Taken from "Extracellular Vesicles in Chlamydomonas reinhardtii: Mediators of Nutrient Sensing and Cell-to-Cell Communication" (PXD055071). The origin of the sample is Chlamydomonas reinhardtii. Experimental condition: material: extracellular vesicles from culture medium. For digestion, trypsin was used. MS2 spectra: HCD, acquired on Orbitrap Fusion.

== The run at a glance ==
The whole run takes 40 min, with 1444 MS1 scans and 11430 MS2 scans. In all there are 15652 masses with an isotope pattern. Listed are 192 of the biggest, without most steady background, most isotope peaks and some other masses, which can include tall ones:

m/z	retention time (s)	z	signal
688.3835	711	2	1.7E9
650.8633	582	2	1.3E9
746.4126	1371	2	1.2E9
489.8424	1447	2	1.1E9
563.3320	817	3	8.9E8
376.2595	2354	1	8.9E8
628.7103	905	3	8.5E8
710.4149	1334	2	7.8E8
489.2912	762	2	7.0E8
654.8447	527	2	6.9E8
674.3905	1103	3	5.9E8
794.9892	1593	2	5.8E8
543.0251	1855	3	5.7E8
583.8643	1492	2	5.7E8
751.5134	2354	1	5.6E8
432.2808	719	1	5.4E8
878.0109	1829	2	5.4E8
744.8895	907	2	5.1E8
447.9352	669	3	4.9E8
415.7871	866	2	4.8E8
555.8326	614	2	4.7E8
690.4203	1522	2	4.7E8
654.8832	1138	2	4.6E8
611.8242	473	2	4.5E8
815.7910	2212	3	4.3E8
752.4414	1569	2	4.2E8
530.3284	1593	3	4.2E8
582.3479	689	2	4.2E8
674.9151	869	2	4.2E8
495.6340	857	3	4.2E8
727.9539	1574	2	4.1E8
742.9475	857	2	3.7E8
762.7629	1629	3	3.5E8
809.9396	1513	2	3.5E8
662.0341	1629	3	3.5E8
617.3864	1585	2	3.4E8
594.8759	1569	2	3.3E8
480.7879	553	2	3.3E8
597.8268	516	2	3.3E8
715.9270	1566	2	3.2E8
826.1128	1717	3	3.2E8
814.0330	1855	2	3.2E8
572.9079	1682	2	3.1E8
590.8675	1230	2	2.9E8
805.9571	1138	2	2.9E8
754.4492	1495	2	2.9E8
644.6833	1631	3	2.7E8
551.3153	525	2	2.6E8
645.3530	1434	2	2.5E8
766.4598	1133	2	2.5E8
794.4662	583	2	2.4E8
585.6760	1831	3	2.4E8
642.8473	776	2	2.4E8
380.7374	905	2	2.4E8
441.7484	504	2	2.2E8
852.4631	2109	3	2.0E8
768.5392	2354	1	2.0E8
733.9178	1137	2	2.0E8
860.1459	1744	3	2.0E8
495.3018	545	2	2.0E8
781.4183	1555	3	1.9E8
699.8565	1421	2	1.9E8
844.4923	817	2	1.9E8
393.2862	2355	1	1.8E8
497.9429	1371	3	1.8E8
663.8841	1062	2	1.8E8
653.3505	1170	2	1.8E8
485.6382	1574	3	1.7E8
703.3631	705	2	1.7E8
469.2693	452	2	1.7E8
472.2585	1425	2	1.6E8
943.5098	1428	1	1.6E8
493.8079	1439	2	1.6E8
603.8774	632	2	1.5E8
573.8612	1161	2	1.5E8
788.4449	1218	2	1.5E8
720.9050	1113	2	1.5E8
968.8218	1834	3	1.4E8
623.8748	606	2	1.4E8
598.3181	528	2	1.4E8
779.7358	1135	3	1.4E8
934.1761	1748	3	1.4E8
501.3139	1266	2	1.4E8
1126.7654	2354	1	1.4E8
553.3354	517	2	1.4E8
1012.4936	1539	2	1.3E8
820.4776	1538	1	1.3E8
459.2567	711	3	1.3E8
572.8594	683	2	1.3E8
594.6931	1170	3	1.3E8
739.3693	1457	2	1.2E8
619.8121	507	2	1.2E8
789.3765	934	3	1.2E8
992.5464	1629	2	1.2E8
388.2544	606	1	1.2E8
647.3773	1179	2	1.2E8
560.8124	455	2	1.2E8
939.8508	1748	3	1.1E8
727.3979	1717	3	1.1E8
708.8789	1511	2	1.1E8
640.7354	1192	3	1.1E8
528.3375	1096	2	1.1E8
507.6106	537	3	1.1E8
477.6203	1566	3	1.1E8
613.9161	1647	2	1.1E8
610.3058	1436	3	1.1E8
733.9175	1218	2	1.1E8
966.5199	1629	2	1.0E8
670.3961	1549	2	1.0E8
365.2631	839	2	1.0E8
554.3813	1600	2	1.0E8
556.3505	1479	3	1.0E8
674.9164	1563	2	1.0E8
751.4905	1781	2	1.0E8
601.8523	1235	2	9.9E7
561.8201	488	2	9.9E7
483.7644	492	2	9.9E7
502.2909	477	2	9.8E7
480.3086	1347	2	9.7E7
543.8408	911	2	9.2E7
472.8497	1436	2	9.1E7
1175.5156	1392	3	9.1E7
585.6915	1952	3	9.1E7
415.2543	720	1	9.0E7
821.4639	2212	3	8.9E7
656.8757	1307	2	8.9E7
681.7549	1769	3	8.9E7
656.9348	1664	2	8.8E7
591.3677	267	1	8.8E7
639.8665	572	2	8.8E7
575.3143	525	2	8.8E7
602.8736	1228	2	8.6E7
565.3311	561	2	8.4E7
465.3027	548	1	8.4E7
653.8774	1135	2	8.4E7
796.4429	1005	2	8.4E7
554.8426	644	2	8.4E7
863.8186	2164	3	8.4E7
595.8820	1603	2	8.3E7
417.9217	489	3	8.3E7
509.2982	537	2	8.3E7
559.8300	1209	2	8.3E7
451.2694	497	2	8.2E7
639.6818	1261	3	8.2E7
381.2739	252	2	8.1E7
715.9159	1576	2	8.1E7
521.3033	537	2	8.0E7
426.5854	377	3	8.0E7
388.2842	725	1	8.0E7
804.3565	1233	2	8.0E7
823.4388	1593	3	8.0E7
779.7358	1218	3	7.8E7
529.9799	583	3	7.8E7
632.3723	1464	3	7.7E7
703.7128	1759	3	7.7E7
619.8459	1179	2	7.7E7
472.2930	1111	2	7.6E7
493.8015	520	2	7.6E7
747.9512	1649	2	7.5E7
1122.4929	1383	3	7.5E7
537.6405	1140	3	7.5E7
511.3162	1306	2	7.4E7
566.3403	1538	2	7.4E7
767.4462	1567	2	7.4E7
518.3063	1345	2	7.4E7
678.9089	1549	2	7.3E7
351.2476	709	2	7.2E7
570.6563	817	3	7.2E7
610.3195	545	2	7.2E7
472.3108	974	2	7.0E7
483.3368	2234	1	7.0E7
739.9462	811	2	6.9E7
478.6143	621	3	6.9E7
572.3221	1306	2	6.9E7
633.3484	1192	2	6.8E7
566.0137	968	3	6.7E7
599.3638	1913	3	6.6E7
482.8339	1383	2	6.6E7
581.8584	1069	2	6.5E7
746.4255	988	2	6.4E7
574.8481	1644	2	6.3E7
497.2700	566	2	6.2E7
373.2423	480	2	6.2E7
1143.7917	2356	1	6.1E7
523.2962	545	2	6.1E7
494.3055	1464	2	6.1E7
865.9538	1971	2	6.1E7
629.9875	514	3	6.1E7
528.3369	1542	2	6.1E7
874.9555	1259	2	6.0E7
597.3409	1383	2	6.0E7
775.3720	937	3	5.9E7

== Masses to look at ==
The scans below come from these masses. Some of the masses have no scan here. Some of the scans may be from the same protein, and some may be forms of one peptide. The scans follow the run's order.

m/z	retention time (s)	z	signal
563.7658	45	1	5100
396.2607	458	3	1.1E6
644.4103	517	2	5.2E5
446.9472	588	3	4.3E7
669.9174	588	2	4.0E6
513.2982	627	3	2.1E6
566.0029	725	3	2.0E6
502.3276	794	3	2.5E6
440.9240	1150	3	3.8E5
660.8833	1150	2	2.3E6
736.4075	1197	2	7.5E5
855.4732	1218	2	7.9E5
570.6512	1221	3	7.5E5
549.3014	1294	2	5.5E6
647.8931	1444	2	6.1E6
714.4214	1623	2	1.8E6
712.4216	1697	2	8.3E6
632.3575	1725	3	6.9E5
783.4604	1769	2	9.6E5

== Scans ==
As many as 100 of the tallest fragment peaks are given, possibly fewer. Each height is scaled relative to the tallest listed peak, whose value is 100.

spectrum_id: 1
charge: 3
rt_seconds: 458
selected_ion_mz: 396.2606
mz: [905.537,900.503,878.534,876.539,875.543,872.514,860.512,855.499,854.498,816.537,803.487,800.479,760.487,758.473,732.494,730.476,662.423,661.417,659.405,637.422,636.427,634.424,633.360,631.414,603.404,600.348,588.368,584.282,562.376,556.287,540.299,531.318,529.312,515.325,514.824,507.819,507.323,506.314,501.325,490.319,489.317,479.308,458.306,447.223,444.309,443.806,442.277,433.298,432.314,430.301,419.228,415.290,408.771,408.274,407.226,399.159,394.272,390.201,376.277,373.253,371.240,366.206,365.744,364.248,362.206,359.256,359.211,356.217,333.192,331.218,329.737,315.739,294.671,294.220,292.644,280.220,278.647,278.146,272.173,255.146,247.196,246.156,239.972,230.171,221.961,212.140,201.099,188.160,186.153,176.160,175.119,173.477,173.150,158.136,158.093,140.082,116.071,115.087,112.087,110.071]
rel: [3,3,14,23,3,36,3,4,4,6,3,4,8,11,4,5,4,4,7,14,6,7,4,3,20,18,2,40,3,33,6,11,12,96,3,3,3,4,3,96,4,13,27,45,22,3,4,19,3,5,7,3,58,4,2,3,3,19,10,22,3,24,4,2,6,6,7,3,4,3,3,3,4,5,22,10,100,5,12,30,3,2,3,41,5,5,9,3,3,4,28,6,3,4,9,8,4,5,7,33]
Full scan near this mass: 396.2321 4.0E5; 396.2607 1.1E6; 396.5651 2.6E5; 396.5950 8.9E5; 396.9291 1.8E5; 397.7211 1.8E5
Fragment matches: 175.119 y1, 272.173 y2, 371.240 y3, 442.277 y4, 529.312 y5, 600.348 y6, 294.220 b1^2, 329.737 b2^2, 373.253 b3^2, 816.537 b4, 408.771 b4^2, 458.306 b5^2, 158.093 y1-NH3, 255.146 y2-NH3, 364.248 b3-H2O^2, 112.087 imm. R-NH3, 230.171 tag ion
Sequences that fit:
* (+229.16)-K(+229.16)ASAVPR: 99%
From: Alpha-1,4 glucan phosphorylase (PHOA, Q2VA40)

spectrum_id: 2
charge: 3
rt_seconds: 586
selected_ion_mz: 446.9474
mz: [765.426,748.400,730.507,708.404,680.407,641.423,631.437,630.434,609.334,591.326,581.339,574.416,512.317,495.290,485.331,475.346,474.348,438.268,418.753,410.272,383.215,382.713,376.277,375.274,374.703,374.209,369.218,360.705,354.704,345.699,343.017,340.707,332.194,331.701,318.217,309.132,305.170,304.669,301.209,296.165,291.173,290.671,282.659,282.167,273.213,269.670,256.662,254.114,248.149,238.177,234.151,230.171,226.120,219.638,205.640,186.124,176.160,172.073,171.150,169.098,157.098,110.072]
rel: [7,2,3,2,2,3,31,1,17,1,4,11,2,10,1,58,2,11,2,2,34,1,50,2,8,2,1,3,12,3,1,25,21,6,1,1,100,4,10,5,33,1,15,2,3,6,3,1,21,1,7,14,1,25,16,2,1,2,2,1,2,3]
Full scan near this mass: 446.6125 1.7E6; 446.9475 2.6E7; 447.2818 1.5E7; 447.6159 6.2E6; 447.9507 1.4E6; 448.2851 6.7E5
Fragment matches: 376.277 y1, 475.346 y2, 238.177 y2^2, 574.416 y3, 631.437 y4, 730.507 y5, 301.209 b1, 438.268 b2, 219.638 b2^2, 495.290 b3, 248.149 b3^2, 609.334 b4, 305.170 b4^2, 708.404 b5, 354.704 b5^2, 765.426 b6, 383.215 b6^2, 591.326 b4-H2O, 296.165 b4-H2O^2, 345.699 b5-H2O^2, 748.400 b6-NH3, 374.209 b6-H2O^2, 374.703 b6-NH3^2, 273.213 a1, 410.272 a2, 581.339 a4, 680.407 a5, 157.098 VG internal, 172.073 GN internal, 309.132 HGN internal, 110.072 imm. H, 230.171 tag ion
Sequences that fit:
* (+229.16)-AHGNVGVVK(+229.16): 99%
From: Uncharacterized protein (CHLRE_10g459250v5, A8I0Y2)

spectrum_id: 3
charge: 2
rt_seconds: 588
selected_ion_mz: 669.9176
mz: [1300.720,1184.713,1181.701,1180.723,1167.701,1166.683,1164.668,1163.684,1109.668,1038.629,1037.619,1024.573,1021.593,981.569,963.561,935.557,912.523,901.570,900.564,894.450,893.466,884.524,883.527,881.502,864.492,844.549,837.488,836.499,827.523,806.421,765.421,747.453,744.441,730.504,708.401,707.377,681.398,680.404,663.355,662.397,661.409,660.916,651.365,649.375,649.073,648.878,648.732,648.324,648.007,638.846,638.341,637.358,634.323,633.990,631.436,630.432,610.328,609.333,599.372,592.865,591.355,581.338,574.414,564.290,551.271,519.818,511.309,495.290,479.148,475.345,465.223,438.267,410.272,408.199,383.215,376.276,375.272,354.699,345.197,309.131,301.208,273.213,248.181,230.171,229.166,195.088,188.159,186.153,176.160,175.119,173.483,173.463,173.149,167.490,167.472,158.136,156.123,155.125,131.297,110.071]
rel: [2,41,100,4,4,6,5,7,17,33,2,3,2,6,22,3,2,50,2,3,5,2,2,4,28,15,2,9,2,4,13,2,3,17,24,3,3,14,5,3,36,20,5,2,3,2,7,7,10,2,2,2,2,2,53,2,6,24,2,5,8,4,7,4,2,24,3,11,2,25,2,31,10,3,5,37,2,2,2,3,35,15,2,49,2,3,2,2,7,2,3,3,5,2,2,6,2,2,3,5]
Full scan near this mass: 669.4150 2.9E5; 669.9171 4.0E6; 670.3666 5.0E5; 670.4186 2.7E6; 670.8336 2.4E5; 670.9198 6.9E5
The same neutral mass as scan 2, at another charge and at about the same time. The peaks in common include that scan's b5, b6, b6^2, y1, y2, y3, y4 and y5.
Fragment matches: 376.276 y1, 475.345 y2, 574.414 y3, 631.436 y4, 730.504 y5, 844.549 y6, 901.570 y7, 1038.629 y8, 519.818 y8^2, 301.208 b1, 438.267 b2, 495.290 b3, 609.333 b4, 708.401 b5, 765.421 b6, 383.215 b6^2, 864.492 b7, 963.561 b8, 827.523 y6-NH3, 1021.593 y8-NH3, 511.309 y8-NH3^2, 273.213 a1, 410.272 a2, 581.338 a4, 680.404 a5, 836.499 a7, 660.916 p-H2O^2, 661.409 p-NH3^2, 195.088 HG internal, 309.131 HGN internal, 408.199 HGNV internal, 110.071 imm. H, 230.171 tag ion
Sequences that fit:
* (+229.16)-AHGNVGVVK(+229.16): 99%
From: Uncharacterized protein (CHLRE_10g459250v5, A8I0Y2)

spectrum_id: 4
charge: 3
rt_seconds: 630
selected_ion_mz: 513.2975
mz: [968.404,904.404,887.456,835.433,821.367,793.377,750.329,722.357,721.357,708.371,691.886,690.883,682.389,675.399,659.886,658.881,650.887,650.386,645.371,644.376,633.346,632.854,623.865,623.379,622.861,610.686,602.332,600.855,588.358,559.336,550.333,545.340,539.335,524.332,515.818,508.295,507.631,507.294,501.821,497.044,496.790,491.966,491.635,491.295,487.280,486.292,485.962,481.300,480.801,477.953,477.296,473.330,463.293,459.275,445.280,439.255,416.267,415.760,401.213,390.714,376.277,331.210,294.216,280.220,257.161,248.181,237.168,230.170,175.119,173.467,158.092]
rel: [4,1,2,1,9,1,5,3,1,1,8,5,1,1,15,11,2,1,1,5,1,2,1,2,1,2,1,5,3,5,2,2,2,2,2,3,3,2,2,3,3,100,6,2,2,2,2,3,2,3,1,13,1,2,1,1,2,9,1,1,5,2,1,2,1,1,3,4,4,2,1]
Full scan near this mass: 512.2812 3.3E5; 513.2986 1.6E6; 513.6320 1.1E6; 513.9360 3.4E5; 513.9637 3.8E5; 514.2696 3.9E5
Fragment matches: 175.119 y1, 708.371 y6, 294.216 b1^2, 415.760 b4^2, 459.275 b5^2, 515.818 b6^2, 559.336 b7^2, 632.854 b8^2, 682.389 b9^2, 158.092 y1-NH3, 257.161 y2-NH3, 644.376 y6-CH4SO, 887.456 y9-CH4SO, 550.333 b7-H2O^2, 491.966 p-CH4SO^3, 507.294 p-H2O^3, 507.631 p-NH3^3, 230.170 tag ion
Sequences that fit:
* (+229.16)-K(+229.16)AGDSLSM(+15.99)VR: 85%
* none of these: 15%
From: Uncharacterized protein (CHLRE_08g362650v5, A0A2K3DGM1)

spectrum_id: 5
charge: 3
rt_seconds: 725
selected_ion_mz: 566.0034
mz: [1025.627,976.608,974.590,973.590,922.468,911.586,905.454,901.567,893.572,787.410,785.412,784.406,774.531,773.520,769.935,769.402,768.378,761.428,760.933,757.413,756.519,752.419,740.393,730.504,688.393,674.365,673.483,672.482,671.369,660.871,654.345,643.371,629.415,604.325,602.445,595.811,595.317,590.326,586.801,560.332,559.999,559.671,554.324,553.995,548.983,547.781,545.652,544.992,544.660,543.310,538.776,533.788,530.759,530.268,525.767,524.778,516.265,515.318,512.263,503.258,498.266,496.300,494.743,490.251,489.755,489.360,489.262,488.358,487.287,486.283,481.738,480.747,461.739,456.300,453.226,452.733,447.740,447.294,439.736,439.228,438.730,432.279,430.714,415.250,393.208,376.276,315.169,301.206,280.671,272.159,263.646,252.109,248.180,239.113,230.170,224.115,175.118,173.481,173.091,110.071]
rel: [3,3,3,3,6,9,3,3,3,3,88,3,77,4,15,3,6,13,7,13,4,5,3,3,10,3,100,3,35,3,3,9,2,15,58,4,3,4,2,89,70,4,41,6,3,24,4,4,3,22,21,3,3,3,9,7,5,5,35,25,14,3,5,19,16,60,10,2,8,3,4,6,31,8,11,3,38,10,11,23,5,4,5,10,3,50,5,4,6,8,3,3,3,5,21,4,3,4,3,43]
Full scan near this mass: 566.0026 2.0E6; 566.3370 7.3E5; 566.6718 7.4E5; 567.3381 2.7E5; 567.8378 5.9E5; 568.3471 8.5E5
Fragment matches: 376.276 y1, 489.360 y2, 602.445 y3, 673.483 y4, 774.531 y5, 911.586 y6, 456.300 y6^2, 1025.627 y7, 301.206 b1, 415.250 b2, 543.310 b3, 671.369 b4, 785.412 b5, 922.468 b6, 461.739 b6^2, 512.263 b7^2, 547.781 b8^2, 604.325 b9^2, 660.871 b10^2, 756.519 y5-H2O, 893.572 y6-H2O, 447.294 y6-H2O^2, 654.345 b4-NH3, 768.378 b5-NH3, 452.733 b6-H2O^2, 453.226 b6-NH3^2, 503.258 b7-H2O^2, 538.776 b8-H2O^2, 595.317 b9-H2O^2, 595.811 b9-NH3^2, 515.318 a3, 643.371 a4, 757.413 a5, 559.999 p-H2O^3, 560.332 p-NH3^3, 173.091 TA internal, 224.115 NH-CO internal, 239.113 HT internal, 252.109 NH internal, 110.071 imm. H, 230.170 tag ion
Sequences that fit:
* (+229.16)-ANQQNHTALLK(+229.16): 99%
From: Uncharacterized protein (CHLRE_10g459250v5, A8I0Y2)

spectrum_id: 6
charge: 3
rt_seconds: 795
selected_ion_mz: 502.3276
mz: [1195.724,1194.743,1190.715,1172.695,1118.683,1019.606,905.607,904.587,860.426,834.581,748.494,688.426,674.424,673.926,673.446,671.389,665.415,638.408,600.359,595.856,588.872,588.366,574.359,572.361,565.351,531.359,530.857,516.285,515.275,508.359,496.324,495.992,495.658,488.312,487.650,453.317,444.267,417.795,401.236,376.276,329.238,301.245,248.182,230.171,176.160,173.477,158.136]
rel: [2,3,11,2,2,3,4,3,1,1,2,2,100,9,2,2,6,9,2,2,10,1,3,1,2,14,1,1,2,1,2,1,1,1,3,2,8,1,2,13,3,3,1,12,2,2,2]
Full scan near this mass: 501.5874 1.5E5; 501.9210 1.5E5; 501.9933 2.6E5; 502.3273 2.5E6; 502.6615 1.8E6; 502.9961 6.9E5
Fragment matches: 376.276 y1, 834.581 y3, 417.795 y3^2, 905.607 y4, 453.317 y4^2, 531.359 y6^2, 588.872 y7^2, 329.238 b1, 444.267 b2, 600.359 b4, 671.389 b5, 565.351 b7^2, 301.245 a1, 572.361 a4, 496.324 p-H2O^3, 230.171 tag ion
Sequences that fit:
* (+229.16)-VDGVATK(+229.16)K(+229.16): 98%
From: Uncharacterized protein (CHLRE_10g459250v5, A8I0Y2)

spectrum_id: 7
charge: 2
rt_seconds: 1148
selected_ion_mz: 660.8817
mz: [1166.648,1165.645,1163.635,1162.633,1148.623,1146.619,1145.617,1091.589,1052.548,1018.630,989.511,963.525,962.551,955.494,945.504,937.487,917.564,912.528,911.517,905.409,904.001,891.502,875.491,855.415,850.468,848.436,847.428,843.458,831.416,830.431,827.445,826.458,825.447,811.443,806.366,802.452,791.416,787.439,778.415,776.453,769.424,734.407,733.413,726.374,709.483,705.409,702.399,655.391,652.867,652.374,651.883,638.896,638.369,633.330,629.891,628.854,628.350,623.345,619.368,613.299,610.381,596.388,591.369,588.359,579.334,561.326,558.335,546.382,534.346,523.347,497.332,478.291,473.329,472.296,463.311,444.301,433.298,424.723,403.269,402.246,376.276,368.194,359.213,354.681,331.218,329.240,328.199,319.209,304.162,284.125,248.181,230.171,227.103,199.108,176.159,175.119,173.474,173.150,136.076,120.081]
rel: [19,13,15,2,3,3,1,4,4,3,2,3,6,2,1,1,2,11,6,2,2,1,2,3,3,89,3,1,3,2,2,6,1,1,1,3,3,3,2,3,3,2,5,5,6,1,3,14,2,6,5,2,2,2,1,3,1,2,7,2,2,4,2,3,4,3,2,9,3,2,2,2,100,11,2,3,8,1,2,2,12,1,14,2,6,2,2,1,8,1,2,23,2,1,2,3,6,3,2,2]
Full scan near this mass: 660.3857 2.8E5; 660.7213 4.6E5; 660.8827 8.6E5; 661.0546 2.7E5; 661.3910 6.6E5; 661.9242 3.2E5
Fragment matches: 376.276 y1, 473.329 y2, 588.359 y3, 702.399 y4, 962.551 y6, 359.213 b1, 472.296 b2, 619.368 b3, 733.413 b4, 848.436 b5, 830.431 b5-H2O, 831.416 b5-NH3, 331.218 a1, 444.301 a2, 591.369 a3, 651.883 p-H2O^2, 652.374 p-NH3^2, 120.081 imm. F, 230.171 tag ion
Sequences that fit:
* (+229.16)-EIFNDPK(+229.16): 99%
From: alcohol dehydrogenase (adhE, Q1RS84)

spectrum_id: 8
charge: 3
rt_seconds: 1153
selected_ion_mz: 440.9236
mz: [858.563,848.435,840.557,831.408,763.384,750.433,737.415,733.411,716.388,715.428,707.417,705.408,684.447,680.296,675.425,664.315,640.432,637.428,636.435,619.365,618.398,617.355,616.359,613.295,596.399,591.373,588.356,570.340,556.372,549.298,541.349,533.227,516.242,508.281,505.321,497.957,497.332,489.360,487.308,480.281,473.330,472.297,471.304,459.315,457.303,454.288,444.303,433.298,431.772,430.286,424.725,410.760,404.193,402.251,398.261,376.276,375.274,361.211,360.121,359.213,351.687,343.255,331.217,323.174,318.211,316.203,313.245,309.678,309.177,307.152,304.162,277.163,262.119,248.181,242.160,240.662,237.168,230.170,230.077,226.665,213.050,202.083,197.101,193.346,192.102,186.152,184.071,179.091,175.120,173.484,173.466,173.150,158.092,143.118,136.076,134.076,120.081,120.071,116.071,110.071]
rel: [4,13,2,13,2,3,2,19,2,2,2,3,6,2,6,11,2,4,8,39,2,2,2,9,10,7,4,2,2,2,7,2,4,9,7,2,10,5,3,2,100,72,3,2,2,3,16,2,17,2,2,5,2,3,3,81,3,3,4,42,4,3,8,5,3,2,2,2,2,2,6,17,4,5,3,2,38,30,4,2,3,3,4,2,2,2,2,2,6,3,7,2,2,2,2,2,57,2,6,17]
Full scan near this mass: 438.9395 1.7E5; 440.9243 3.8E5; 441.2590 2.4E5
Same neutral mass as scan 7, at another charge and at about the same time. The peaks in common include that scan's b1, b2, b3, b4, b5, y1, y2 and y3.
Fragment matches: 376.276 y1, 473.330 y2, 237.168 y2^2, 588.356 y3, 359.213 b1, 472.297 b2, 619.365 b3, 733.411 b4, 848.435 b5, 570.340 y3-H2O, 454.288 b2-H2O, 716.388 b4-NH3, 831.408 b5-NH3, 331.217 a1, 444.303 a2, 591.373 a3, 202.083 ND-CO internal, 230.077 ND internal, 262.119 FN internal, 120.081 imm. F, 230.170 tag ion
Sequences that fit:
* (+229.16)-EIFNDPK(+229.16): 98%
From: alcohol dehydrogenase (adhE, Q1RS84)

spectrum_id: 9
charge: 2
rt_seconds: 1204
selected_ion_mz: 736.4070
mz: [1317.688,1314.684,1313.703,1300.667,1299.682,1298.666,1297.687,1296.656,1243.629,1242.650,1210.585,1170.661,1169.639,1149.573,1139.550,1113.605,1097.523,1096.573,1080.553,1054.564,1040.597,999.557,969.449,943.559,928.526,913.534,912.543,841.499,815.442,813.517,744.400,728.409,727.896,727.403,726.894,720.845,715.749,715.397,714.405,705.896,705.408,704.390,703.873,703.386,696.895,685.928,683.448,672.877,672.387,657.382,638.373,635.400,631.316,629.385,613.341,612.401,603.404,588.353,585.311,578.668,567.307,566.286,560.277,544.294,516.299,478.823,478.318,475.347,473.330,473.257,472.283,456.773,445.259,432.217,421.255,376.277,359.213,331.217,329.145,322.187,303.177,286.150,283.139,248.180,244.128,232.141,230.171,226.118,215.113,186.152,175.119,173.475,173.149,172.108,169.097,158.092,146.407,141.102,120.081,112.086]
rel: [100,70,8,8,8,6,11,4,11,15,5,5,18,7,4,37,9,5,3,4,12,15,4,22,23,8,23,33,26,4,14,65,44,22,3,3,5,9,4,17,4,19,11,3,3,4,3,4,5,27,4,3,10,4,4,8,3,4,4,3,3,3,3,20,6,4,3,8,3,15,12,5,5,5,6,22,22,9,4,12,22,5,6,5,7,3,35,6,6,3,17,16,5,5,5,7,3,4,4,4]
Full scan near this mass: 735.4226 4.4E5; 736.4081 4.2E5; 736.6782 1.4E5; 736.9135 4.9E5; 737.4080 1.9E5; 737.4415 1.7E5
Fragment matches: 175.119 y1, 232.141 y2, 303.177 y3, 432.217 y4, 560.277 y5, 631.316 y6, 744.400 y7, 815.442 y8, 928.526 y9, 999.557 y10, 1113.605 y11, 359.213 b1, 473.257 b2, 544.294 b3, 657.382 b4, 728.409 b5, 841.499 b6, 912.543 b7, 1040.597 b8, 1169.639 b9, 1297.687 b11, 158.092 y1-NH3, 215.113 y2-NH3, 286.150 y3-NH3, 1096.573 y11-NH3, 331.217 a1, 445.259 a2, 516.299 a3, 629.385 a4, 727.403 p-H2O^2, 727.896 p-NH3^2, 329.145 AQE internal, 112.086 imm. R-NH3, 230.171 tag ion
Sequences that fit:
* (+229.16)-ENALALAQEAGR: 99%
From: Uncharacterized protein (CHLRE_17g709950v5, A0A2K3CPK4)

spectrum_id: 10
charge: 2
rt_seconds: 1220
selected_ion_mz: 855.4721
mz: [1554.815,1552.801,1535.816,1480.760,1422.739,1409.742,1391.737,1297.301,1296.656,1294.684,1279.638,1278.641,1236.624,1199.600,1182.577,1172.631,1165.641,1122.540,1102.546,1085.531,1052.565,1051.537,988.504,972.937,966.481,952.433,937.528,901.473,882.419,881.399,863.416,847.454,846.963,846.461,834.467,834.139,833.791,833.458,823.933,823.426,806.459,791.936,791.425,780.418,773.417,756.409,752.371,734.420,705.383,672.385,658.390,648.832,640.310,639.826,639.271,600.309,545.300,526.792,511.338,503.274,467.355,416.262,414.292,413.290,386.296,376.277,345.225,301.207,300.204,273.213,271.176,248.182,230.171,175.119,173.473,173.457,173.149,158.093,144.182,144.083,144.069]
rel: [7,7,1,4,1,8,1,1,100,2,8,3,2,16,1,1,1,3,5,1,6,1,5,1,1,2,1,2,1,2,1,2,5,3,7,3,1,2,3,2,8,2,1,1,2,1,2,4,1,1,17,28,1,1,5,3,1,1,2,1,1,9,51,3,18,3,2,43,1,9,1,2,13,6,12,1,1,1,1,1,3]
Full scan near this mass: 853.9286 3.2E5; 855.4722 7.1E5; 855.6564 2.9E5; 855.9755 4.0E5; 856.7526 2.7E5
Fragment matches: 175.119 y1, 345.225 y3, 416.262 y4, 545.300 y5, 658.390 y6, 773.417 y7, 901.473 y8, 988.504 y9, 1102.546 y10, 1199.600 y11, 600.309 y11^2, 1296.656 y12, 648.832 y12^2, 1409.742 y13, 301.207 b1, 414.292 b2, 511.338 b3, 937.528 b7, 1052.565 b8, 1165.641 b9, 1294.684 b10, 1422.739 b12, 1535.816 b13, 158.093 y1-NH3, 271.176 y2-NH3, 1085.531 y10-NH3, 1182.577 y11-NH3, 1278.641 y12-H2O, 1279.638 y12-NH3, 639.826 y12-H2O^2, 1391.737 y13-H2O, 273.213 a1, 386.296 a2, 846.461 p-H2O^2, 846.963 p-NH3^2, 639.271 PPNSQD internal, 230.171 tag ion
Sequences that fit:
* (+229.16)-AIPPNSQDLEAGIR: 99%
From: Uncharacterized protein (CHLRE_08g362650v5, A0A2K3DGM1)

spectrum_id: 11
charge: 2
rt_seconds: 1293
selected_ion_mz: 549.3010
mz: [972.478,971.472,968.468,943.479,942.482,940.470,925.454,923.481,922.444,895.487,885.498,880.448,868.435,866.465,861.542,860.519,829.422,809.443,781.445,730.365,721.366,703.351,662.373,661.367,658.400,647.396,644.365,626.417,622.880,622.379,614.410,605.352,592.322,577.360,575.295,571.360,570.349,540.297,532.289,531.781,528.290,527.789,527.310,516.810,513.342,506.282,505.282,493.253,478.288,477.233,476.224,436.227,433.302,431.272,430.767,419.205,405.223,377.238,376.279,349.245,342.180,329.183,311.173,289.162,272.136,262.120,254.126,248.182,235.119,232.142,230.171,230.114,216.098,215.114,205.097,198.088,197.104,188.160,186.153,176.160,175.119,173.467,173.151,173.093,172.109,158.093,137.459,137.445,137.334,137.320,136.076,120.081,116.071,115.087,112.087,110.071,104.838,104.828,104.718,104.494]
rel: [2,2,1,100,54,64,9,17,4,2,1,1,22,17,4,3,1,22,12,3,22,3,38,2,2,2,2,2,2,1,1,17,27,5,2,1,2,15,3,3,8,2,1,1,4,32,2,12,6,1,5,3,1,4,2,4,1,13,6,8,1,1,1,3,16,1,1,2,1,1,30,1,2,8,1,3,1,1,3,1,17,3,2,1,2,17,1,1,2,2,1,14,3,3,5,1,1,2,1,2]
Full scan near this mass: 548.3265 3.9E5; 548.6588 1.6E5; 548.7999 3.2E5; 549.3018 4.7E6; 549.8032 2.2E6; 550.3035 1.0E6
Fragment matches: 175.119 y1, 232.142 y2, 289.162 y3, 436.227 y4, 493.253 y5, 592.322 y6, 721.366 y7, 377.238 b1, 506.282 b2, 605.352 b3, 662.373 b4, 809.443 b5, 866.465 b6, 923.481 b7, 158.093 y1-NH3, 215.114 y2-NH3, 272.136 y3-NH3, 419.205 y4-NH3, 476.224 y5-NH3, 575.295 y6-NH3, 703.351 y7-H2O, 644.365 b4-H2O, 349.245 a1, 478.288 a2, 577.360 a3, 781.445 a5, 895.487 a7, 540.297 p-H2O^2, 205.097 GF internal, 262.120 GFG internal, 112.087 imm. R-NH3, 120.081 imm. F, 230.171 tag ion
Sequences that fit:
* (+229.16)-FEVGFGGR: 99%
From: Alpha-1,4 glucan phosphorylase (PHOA, Q2VA40)

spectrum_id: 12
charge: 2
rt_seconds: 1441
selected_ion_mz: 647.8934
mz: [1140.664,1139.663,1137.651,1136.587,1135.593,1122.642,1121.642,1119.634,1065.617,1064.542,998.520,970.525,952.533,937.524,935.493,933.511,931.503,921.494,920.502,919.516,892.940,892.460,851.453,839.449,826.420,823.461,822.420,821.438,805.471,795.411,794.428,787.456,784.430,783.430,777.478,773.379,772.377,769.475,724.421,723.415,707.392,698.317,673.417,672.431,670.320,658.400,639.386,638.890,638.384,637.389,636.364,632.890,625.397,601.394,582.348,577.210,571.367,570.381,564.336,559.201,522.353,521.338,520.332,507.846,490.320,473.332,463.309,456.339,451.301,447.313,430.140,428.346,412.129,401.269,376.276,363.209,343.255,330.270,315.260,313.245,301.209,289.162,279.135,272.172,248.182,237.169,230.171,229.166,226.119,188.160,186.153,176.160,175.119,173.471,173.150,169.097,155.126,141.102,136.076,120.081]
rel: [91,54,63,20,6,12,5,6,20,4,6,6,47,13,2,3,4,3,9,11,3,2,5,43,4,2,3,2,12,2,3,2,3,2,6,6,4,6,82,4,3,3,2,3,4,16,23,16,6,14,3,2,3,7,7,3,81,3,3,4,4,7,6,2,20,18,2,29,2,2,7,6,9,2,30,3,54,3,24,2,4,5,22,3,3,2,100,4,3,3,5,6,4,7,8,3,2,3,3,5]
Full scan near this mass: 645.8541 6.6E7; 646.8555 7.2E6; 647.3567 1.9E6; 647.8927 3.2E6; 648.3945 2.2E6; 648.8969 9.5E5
Fragment matches: 376.276 y1, 490.320 y2, 637.389 y3, 724.421 y4, 839.449 y5, 952.533 y6, 343.255 b1, 456.339 b2, 571.367 b3, 658.400 b4, 805.471 b5, 919.516 b6, 707.392 y4-NH3, 821.438 y5-H2O, 822.420 y5-NH3, 787.456 b5-H2O, 315.260 a1, 428.346 a2, 777.478 a5, 638.890 p-H2O^2, 639.386 p-NH3^2, 120.081 imm. F, 230.171 tag ion
Sequences that fit:
* (+229.16)-LIDSFNK(+229.16): 99%
From: Alpha-1,4 glucan phosphorylase (PHOA, Q2VA40)

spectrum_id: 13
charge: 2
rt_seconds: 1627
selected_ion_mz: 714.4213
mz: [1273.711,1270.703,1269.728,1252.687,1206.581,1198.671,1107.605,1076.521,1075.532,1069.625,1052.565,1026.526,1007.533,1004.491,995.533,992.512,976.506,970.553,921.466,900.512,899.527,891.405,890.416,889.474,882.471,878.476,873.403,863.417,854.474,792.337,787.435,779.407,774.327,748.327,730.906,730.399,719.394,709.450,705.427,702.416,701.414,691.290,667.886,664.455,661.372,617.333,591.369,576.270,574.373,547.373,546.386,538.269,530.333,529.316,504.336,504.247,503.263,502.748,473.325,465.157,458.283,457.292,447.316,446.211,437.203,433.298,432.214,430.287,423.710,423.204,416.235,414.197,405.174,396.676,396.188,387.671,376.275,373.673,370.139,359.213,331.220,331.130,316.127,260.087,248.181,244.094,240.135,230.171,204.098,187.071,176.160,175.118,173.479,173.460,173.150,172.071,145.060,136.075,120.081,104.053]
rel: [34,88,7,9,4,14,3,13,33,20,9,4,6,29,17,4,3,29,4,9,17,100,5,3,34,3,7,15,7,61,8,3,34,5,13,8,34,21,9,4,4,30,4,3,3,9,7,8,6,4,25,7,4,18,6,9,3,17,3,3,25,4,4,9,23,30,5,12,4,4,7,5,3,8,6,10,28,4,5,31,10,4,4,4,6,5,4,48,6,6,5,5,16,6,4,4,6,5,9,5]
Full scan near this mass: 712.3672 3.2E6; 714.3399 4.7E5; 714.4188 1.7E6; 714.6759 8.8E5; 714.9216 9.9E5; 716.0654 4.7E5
Fragment matches: 376.275 y1, 433.298 y2, 546.386 y3, 709.450 y4, 899.527 y5, 970.553 y6, 1069.625 y7, 359.213 b1, 458.283 b2, 529.316 b3, 719.394 b4, 882.471 b5, 995.533 b6, 1052.565 b7, 331.220 a1, 430.287 a2, 705.427 p-H2O^2, 538.269 AW(+3.99)YL internal, 136.075 imm. Y, 230.171 tag ion
Sequences that fit:
* (+229.16)-EVAW(+3.99)YLGK(+229.16): 90%
From: Uncharacterized protein (CHLRE_10g459250v5, A8I0Y2)

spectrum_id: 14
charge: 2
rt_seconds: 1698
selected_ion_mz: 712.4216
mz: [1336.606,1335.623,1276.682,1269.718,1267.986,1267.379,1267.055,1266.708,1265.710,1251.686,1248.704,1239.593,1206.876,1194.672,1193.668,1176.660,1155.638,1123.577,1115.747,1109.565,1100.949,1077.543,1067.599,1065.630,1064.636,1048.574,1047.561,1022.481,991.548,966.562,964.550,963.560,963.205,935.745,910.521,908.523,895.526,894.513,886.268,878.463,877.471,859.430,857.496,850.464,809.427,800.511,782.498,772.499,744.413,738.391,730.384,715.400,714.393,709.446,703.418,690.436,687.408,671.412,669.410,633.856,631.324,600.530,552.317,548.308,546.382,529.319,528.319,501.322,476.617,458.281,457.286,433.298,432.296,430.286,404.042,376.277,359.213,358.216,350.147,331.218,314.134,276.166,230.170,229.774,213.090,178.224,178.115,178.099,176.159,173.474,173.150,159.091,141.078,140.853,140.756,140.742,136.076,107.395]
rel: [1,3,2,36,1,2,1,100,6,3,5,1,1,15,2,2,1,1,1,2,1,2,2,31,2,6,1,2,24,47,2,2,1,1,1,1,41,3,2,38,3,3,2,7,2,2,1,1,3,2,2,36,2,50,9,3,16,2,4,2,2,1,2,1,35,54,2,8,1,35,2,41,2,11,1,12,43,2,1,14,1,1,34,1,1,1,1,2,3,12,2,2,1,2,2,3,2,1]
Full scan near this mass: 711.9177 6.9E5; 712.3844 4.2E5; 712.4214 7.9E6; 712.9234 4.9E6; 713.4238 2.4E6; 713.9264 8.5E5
Compared with scan 13, the neutral mass is about 4.00 Da lighter. Recurring here: that scan's b1, b2, b3, y1, y2, y3 and y4. Moved by the same mass: scan 13's b4 to 715.400, b5 to 878.463, b6 to 991.548, b7 to 1048.574, y5 to 895.526.
Fragment matches: 376.277 y1, 433.298 y2, 546.382 y3, 709.446 y4, 895.526 y5, 966.562 y6, 1065.630 y7, 359.213 b1, 458.281 b2, 529.319 b3, 715.400 b4, 878.463 b5, 991.548 b6, 1048.574 b7, 331.218 a1, 430.286 a2, 501.322 a3, 687.408 a4, 850.464 a5, 703.418 p-H2O^2, 136.076 imm. Y, 159.091 imm. W, 230.170 tag ion
Sequences that fit:
* (+229.16)-EVAWYLGK(+229.16): 99%
From: Uncharacterized protein (CHLRE_10g459250v5, A8I0Y2)

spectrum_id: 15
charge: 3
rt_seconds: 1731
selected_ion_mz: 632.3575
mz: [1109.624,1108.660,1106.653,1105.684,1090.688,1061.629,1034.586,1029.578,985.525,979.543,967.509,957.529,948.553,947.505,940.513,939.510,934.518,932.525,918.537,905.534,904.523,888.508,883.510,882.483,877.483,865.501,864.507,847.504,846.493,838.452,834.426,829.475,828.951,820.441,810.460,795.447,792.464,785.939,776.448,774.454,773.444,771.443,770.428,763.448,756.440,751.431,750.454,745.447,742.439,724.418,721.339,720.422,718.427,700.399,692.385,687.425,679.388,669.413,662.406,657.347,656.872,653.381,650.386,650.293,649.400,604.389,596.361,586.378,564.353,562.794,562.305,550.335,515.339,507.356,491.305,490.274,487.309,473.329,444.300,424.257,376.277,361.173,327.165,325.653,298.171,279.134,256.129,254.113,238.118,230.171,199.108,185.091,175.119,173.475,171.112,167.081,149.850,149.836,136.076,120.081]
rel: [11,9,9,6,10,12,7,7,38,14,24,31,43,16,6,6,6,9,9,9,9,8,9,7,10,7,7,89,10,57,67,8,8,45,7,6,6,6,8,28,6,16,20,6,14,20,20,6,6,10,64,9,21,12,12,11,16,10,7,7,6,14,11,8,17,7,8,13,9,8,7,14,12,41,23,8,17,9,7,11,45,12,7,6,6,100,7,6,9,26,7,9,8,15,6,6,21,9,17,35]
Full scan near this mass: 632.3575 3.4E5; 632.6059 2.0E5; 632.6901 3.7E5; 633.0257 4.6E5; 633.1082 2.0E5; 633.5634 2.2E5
Fragment matches: 175.119 y1, 550.335 y4, 649.400 y5, 750.454 y6, 847.504 y7, 424.257 y7^2, 948.553 y8, 1061.629 y9, 650.293 b4, 721.339 b5, 834.426 b6, 947.505 b7, 679.388 y12-NH3^2, 770.428 b6-CH4SO, 883.510 b7-CH4SO, 136.076 imm. Y, 230.171 tag ion
Sequences that fit:
* (+229.16)-SM(+15.99)GEALITPTVIYVR: 99%
From: Phosphoribosylformylglycinamidine cyclo-ligase (CHLRE_07g318750v5, A8I6R4)

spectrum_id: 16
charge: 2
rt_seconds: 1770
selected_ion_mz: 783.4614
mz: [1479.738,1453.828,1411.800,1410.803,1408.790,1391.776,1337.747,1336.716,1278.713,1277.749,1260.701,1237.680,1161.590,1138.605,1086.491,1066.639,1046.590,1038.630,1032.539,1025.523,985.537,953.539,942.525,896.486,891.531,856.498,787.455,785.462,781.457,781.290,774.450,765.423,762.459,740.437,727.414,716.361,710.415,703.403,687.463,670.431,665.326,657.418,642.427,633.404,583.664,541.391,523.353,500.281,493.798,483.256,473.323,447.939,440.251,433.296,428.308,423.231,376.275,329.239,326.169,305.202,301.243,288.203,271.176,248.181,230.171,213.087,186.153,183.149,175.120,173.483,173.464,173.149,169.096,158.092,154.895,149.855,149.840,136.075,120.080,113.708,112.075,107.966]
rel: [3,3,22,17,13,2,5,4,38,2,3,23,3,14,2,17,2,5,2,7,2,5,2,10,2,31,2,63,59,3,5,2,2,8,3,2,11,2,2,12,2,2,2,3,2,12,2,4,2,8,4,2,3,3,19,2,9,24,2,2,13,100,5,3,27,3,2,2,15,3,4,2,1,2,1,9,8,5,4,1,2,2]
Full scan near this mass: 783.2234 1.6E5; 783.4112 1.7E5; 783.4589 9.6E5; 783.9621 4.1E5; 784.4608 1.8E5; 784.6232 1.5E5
Fragment matches: 175.120 y1, 288.203 y2, 500.281 y4, 710.415 y6, 781.457 y7, 896.486 y8, 1025.523 y9, 1138.605 y10, 1237.680 y11, 329.239 b1, 428.308 b2, 541.391 b3, 670.431 b4, 785.462 b5, 856.498 b6, 953.539 b7, 1066.639 b8, 1278.713 b10, 158.092 y1-NH3, 271.176 y2-NH3, 483.256 y4-NH3, 1260.701 b10-H2O, 301.243 a1, 774.450 p-H2O^2, 169.096 AP internal, 213.087 PD internal, 326.169 LPD internal, 230.171 tag ion
Sequences that fit:
* (+229.16)-VVLEDAPLPDIR: 99%
From: Guanylate kinase 1 (CHLRE_09g394102v5, A0A2K3DEF1)

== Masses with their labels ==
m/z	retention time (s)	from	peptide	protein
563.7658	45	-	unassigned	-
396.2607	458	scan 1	(+229.16)-K(+229.16)ASAVPR	PHOA
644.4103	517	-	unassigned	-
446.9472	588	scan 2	(+229.16)-AHGNVGVVK(+229.16)	Uncharacterized protein (A8I0Y2)
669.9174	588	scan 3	(+229.16)-AHGNVGVVK(+229.16)	Uncharacterized protein (A8I0Y2)
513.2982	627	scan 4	(+229.16)-K(+229.16)AGDSLSM(+15.99)VR	Uncharacterized protein (A0A2K3DGM1)
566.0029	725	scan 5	(+229.16)-ANQQNHTALLK(+229.16)	Uncharacterized protein (A8I0Y2)
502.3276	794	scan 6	(+229.16)-VDGVATK(+229.16)K(+229.16)	Uncharacterized protein (A8I0Y2)
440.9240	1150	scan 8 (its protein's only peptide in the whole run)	(+229.16)-EIFNDPK(+229.16)	adhE (rests on one peptide)
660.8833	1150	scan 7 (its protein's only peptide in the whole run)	(+229.16)-EIFNDPK(+229.16)	adhE (rests on one peptide)
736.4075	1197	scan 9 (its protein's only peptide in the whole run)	(+229.16)-ENALALAQEAGR	Uncharacterized protein (A0A2K3CPK4) (rests on one peptide)
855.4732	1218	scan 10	(+229.16)-AIPPNSQDLEAGIR	Uncharacterized protein (A0A2K3DGM1)
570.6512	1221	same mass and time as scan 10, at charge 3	(+229.16)-AIPPNSQDLEAGIR	Uncharacterized protein (A0A2K3DGM1)
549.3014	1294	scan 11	(+229.16)-FEVGFGGR	PHOA
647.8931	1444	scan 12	(+229.16)-LIDSFNK(+229.16)	PHOA
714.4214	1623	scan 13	(+229.16)-EVAW(+3.99)YLGK(+229.16)	Uncharacterized protein (A8I0Y2)
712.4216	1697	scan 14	(+229.16)-EVAWYLGK(+229.16)	Uncharacterized protein (A8I0Y2)
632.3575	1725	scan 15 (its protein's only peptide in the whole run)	(+229.16)-SM(+15.99)GEALITPTVIYVR	Phosphoribosylformylglycinamidine cyclo-ligase (A8I6R4) (rests on one peptide)
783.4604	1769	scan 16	(+229.16)-VVLEDAPLPDIR	Guanylate kinase 1 (A0A2K3DEF1)

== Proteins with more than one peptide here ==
- Scans 1, 11 and 12: 3 peptides of Alpha-1,4 glucan phosphorylase (PHOA, Q2VA40). These scans cover residues 92-98, 227-234 and 635-641 of its 872 residues.
- Scans 2, 3, 5, 6, 13 and 14: 4 peptides of Uncharacterized protein (CHLRE_10g459250v5, A8I0Y2). These scans cover residues 22-48 and 75-83 of its 108 residues.
- Scans 4 and 10: 2 peptides of Uncharacterized protein (CHLRE_08g362650v5, A0A2K3DGM1). These scans cover residues 927-936 and 1309-1322 of its 1409 residues.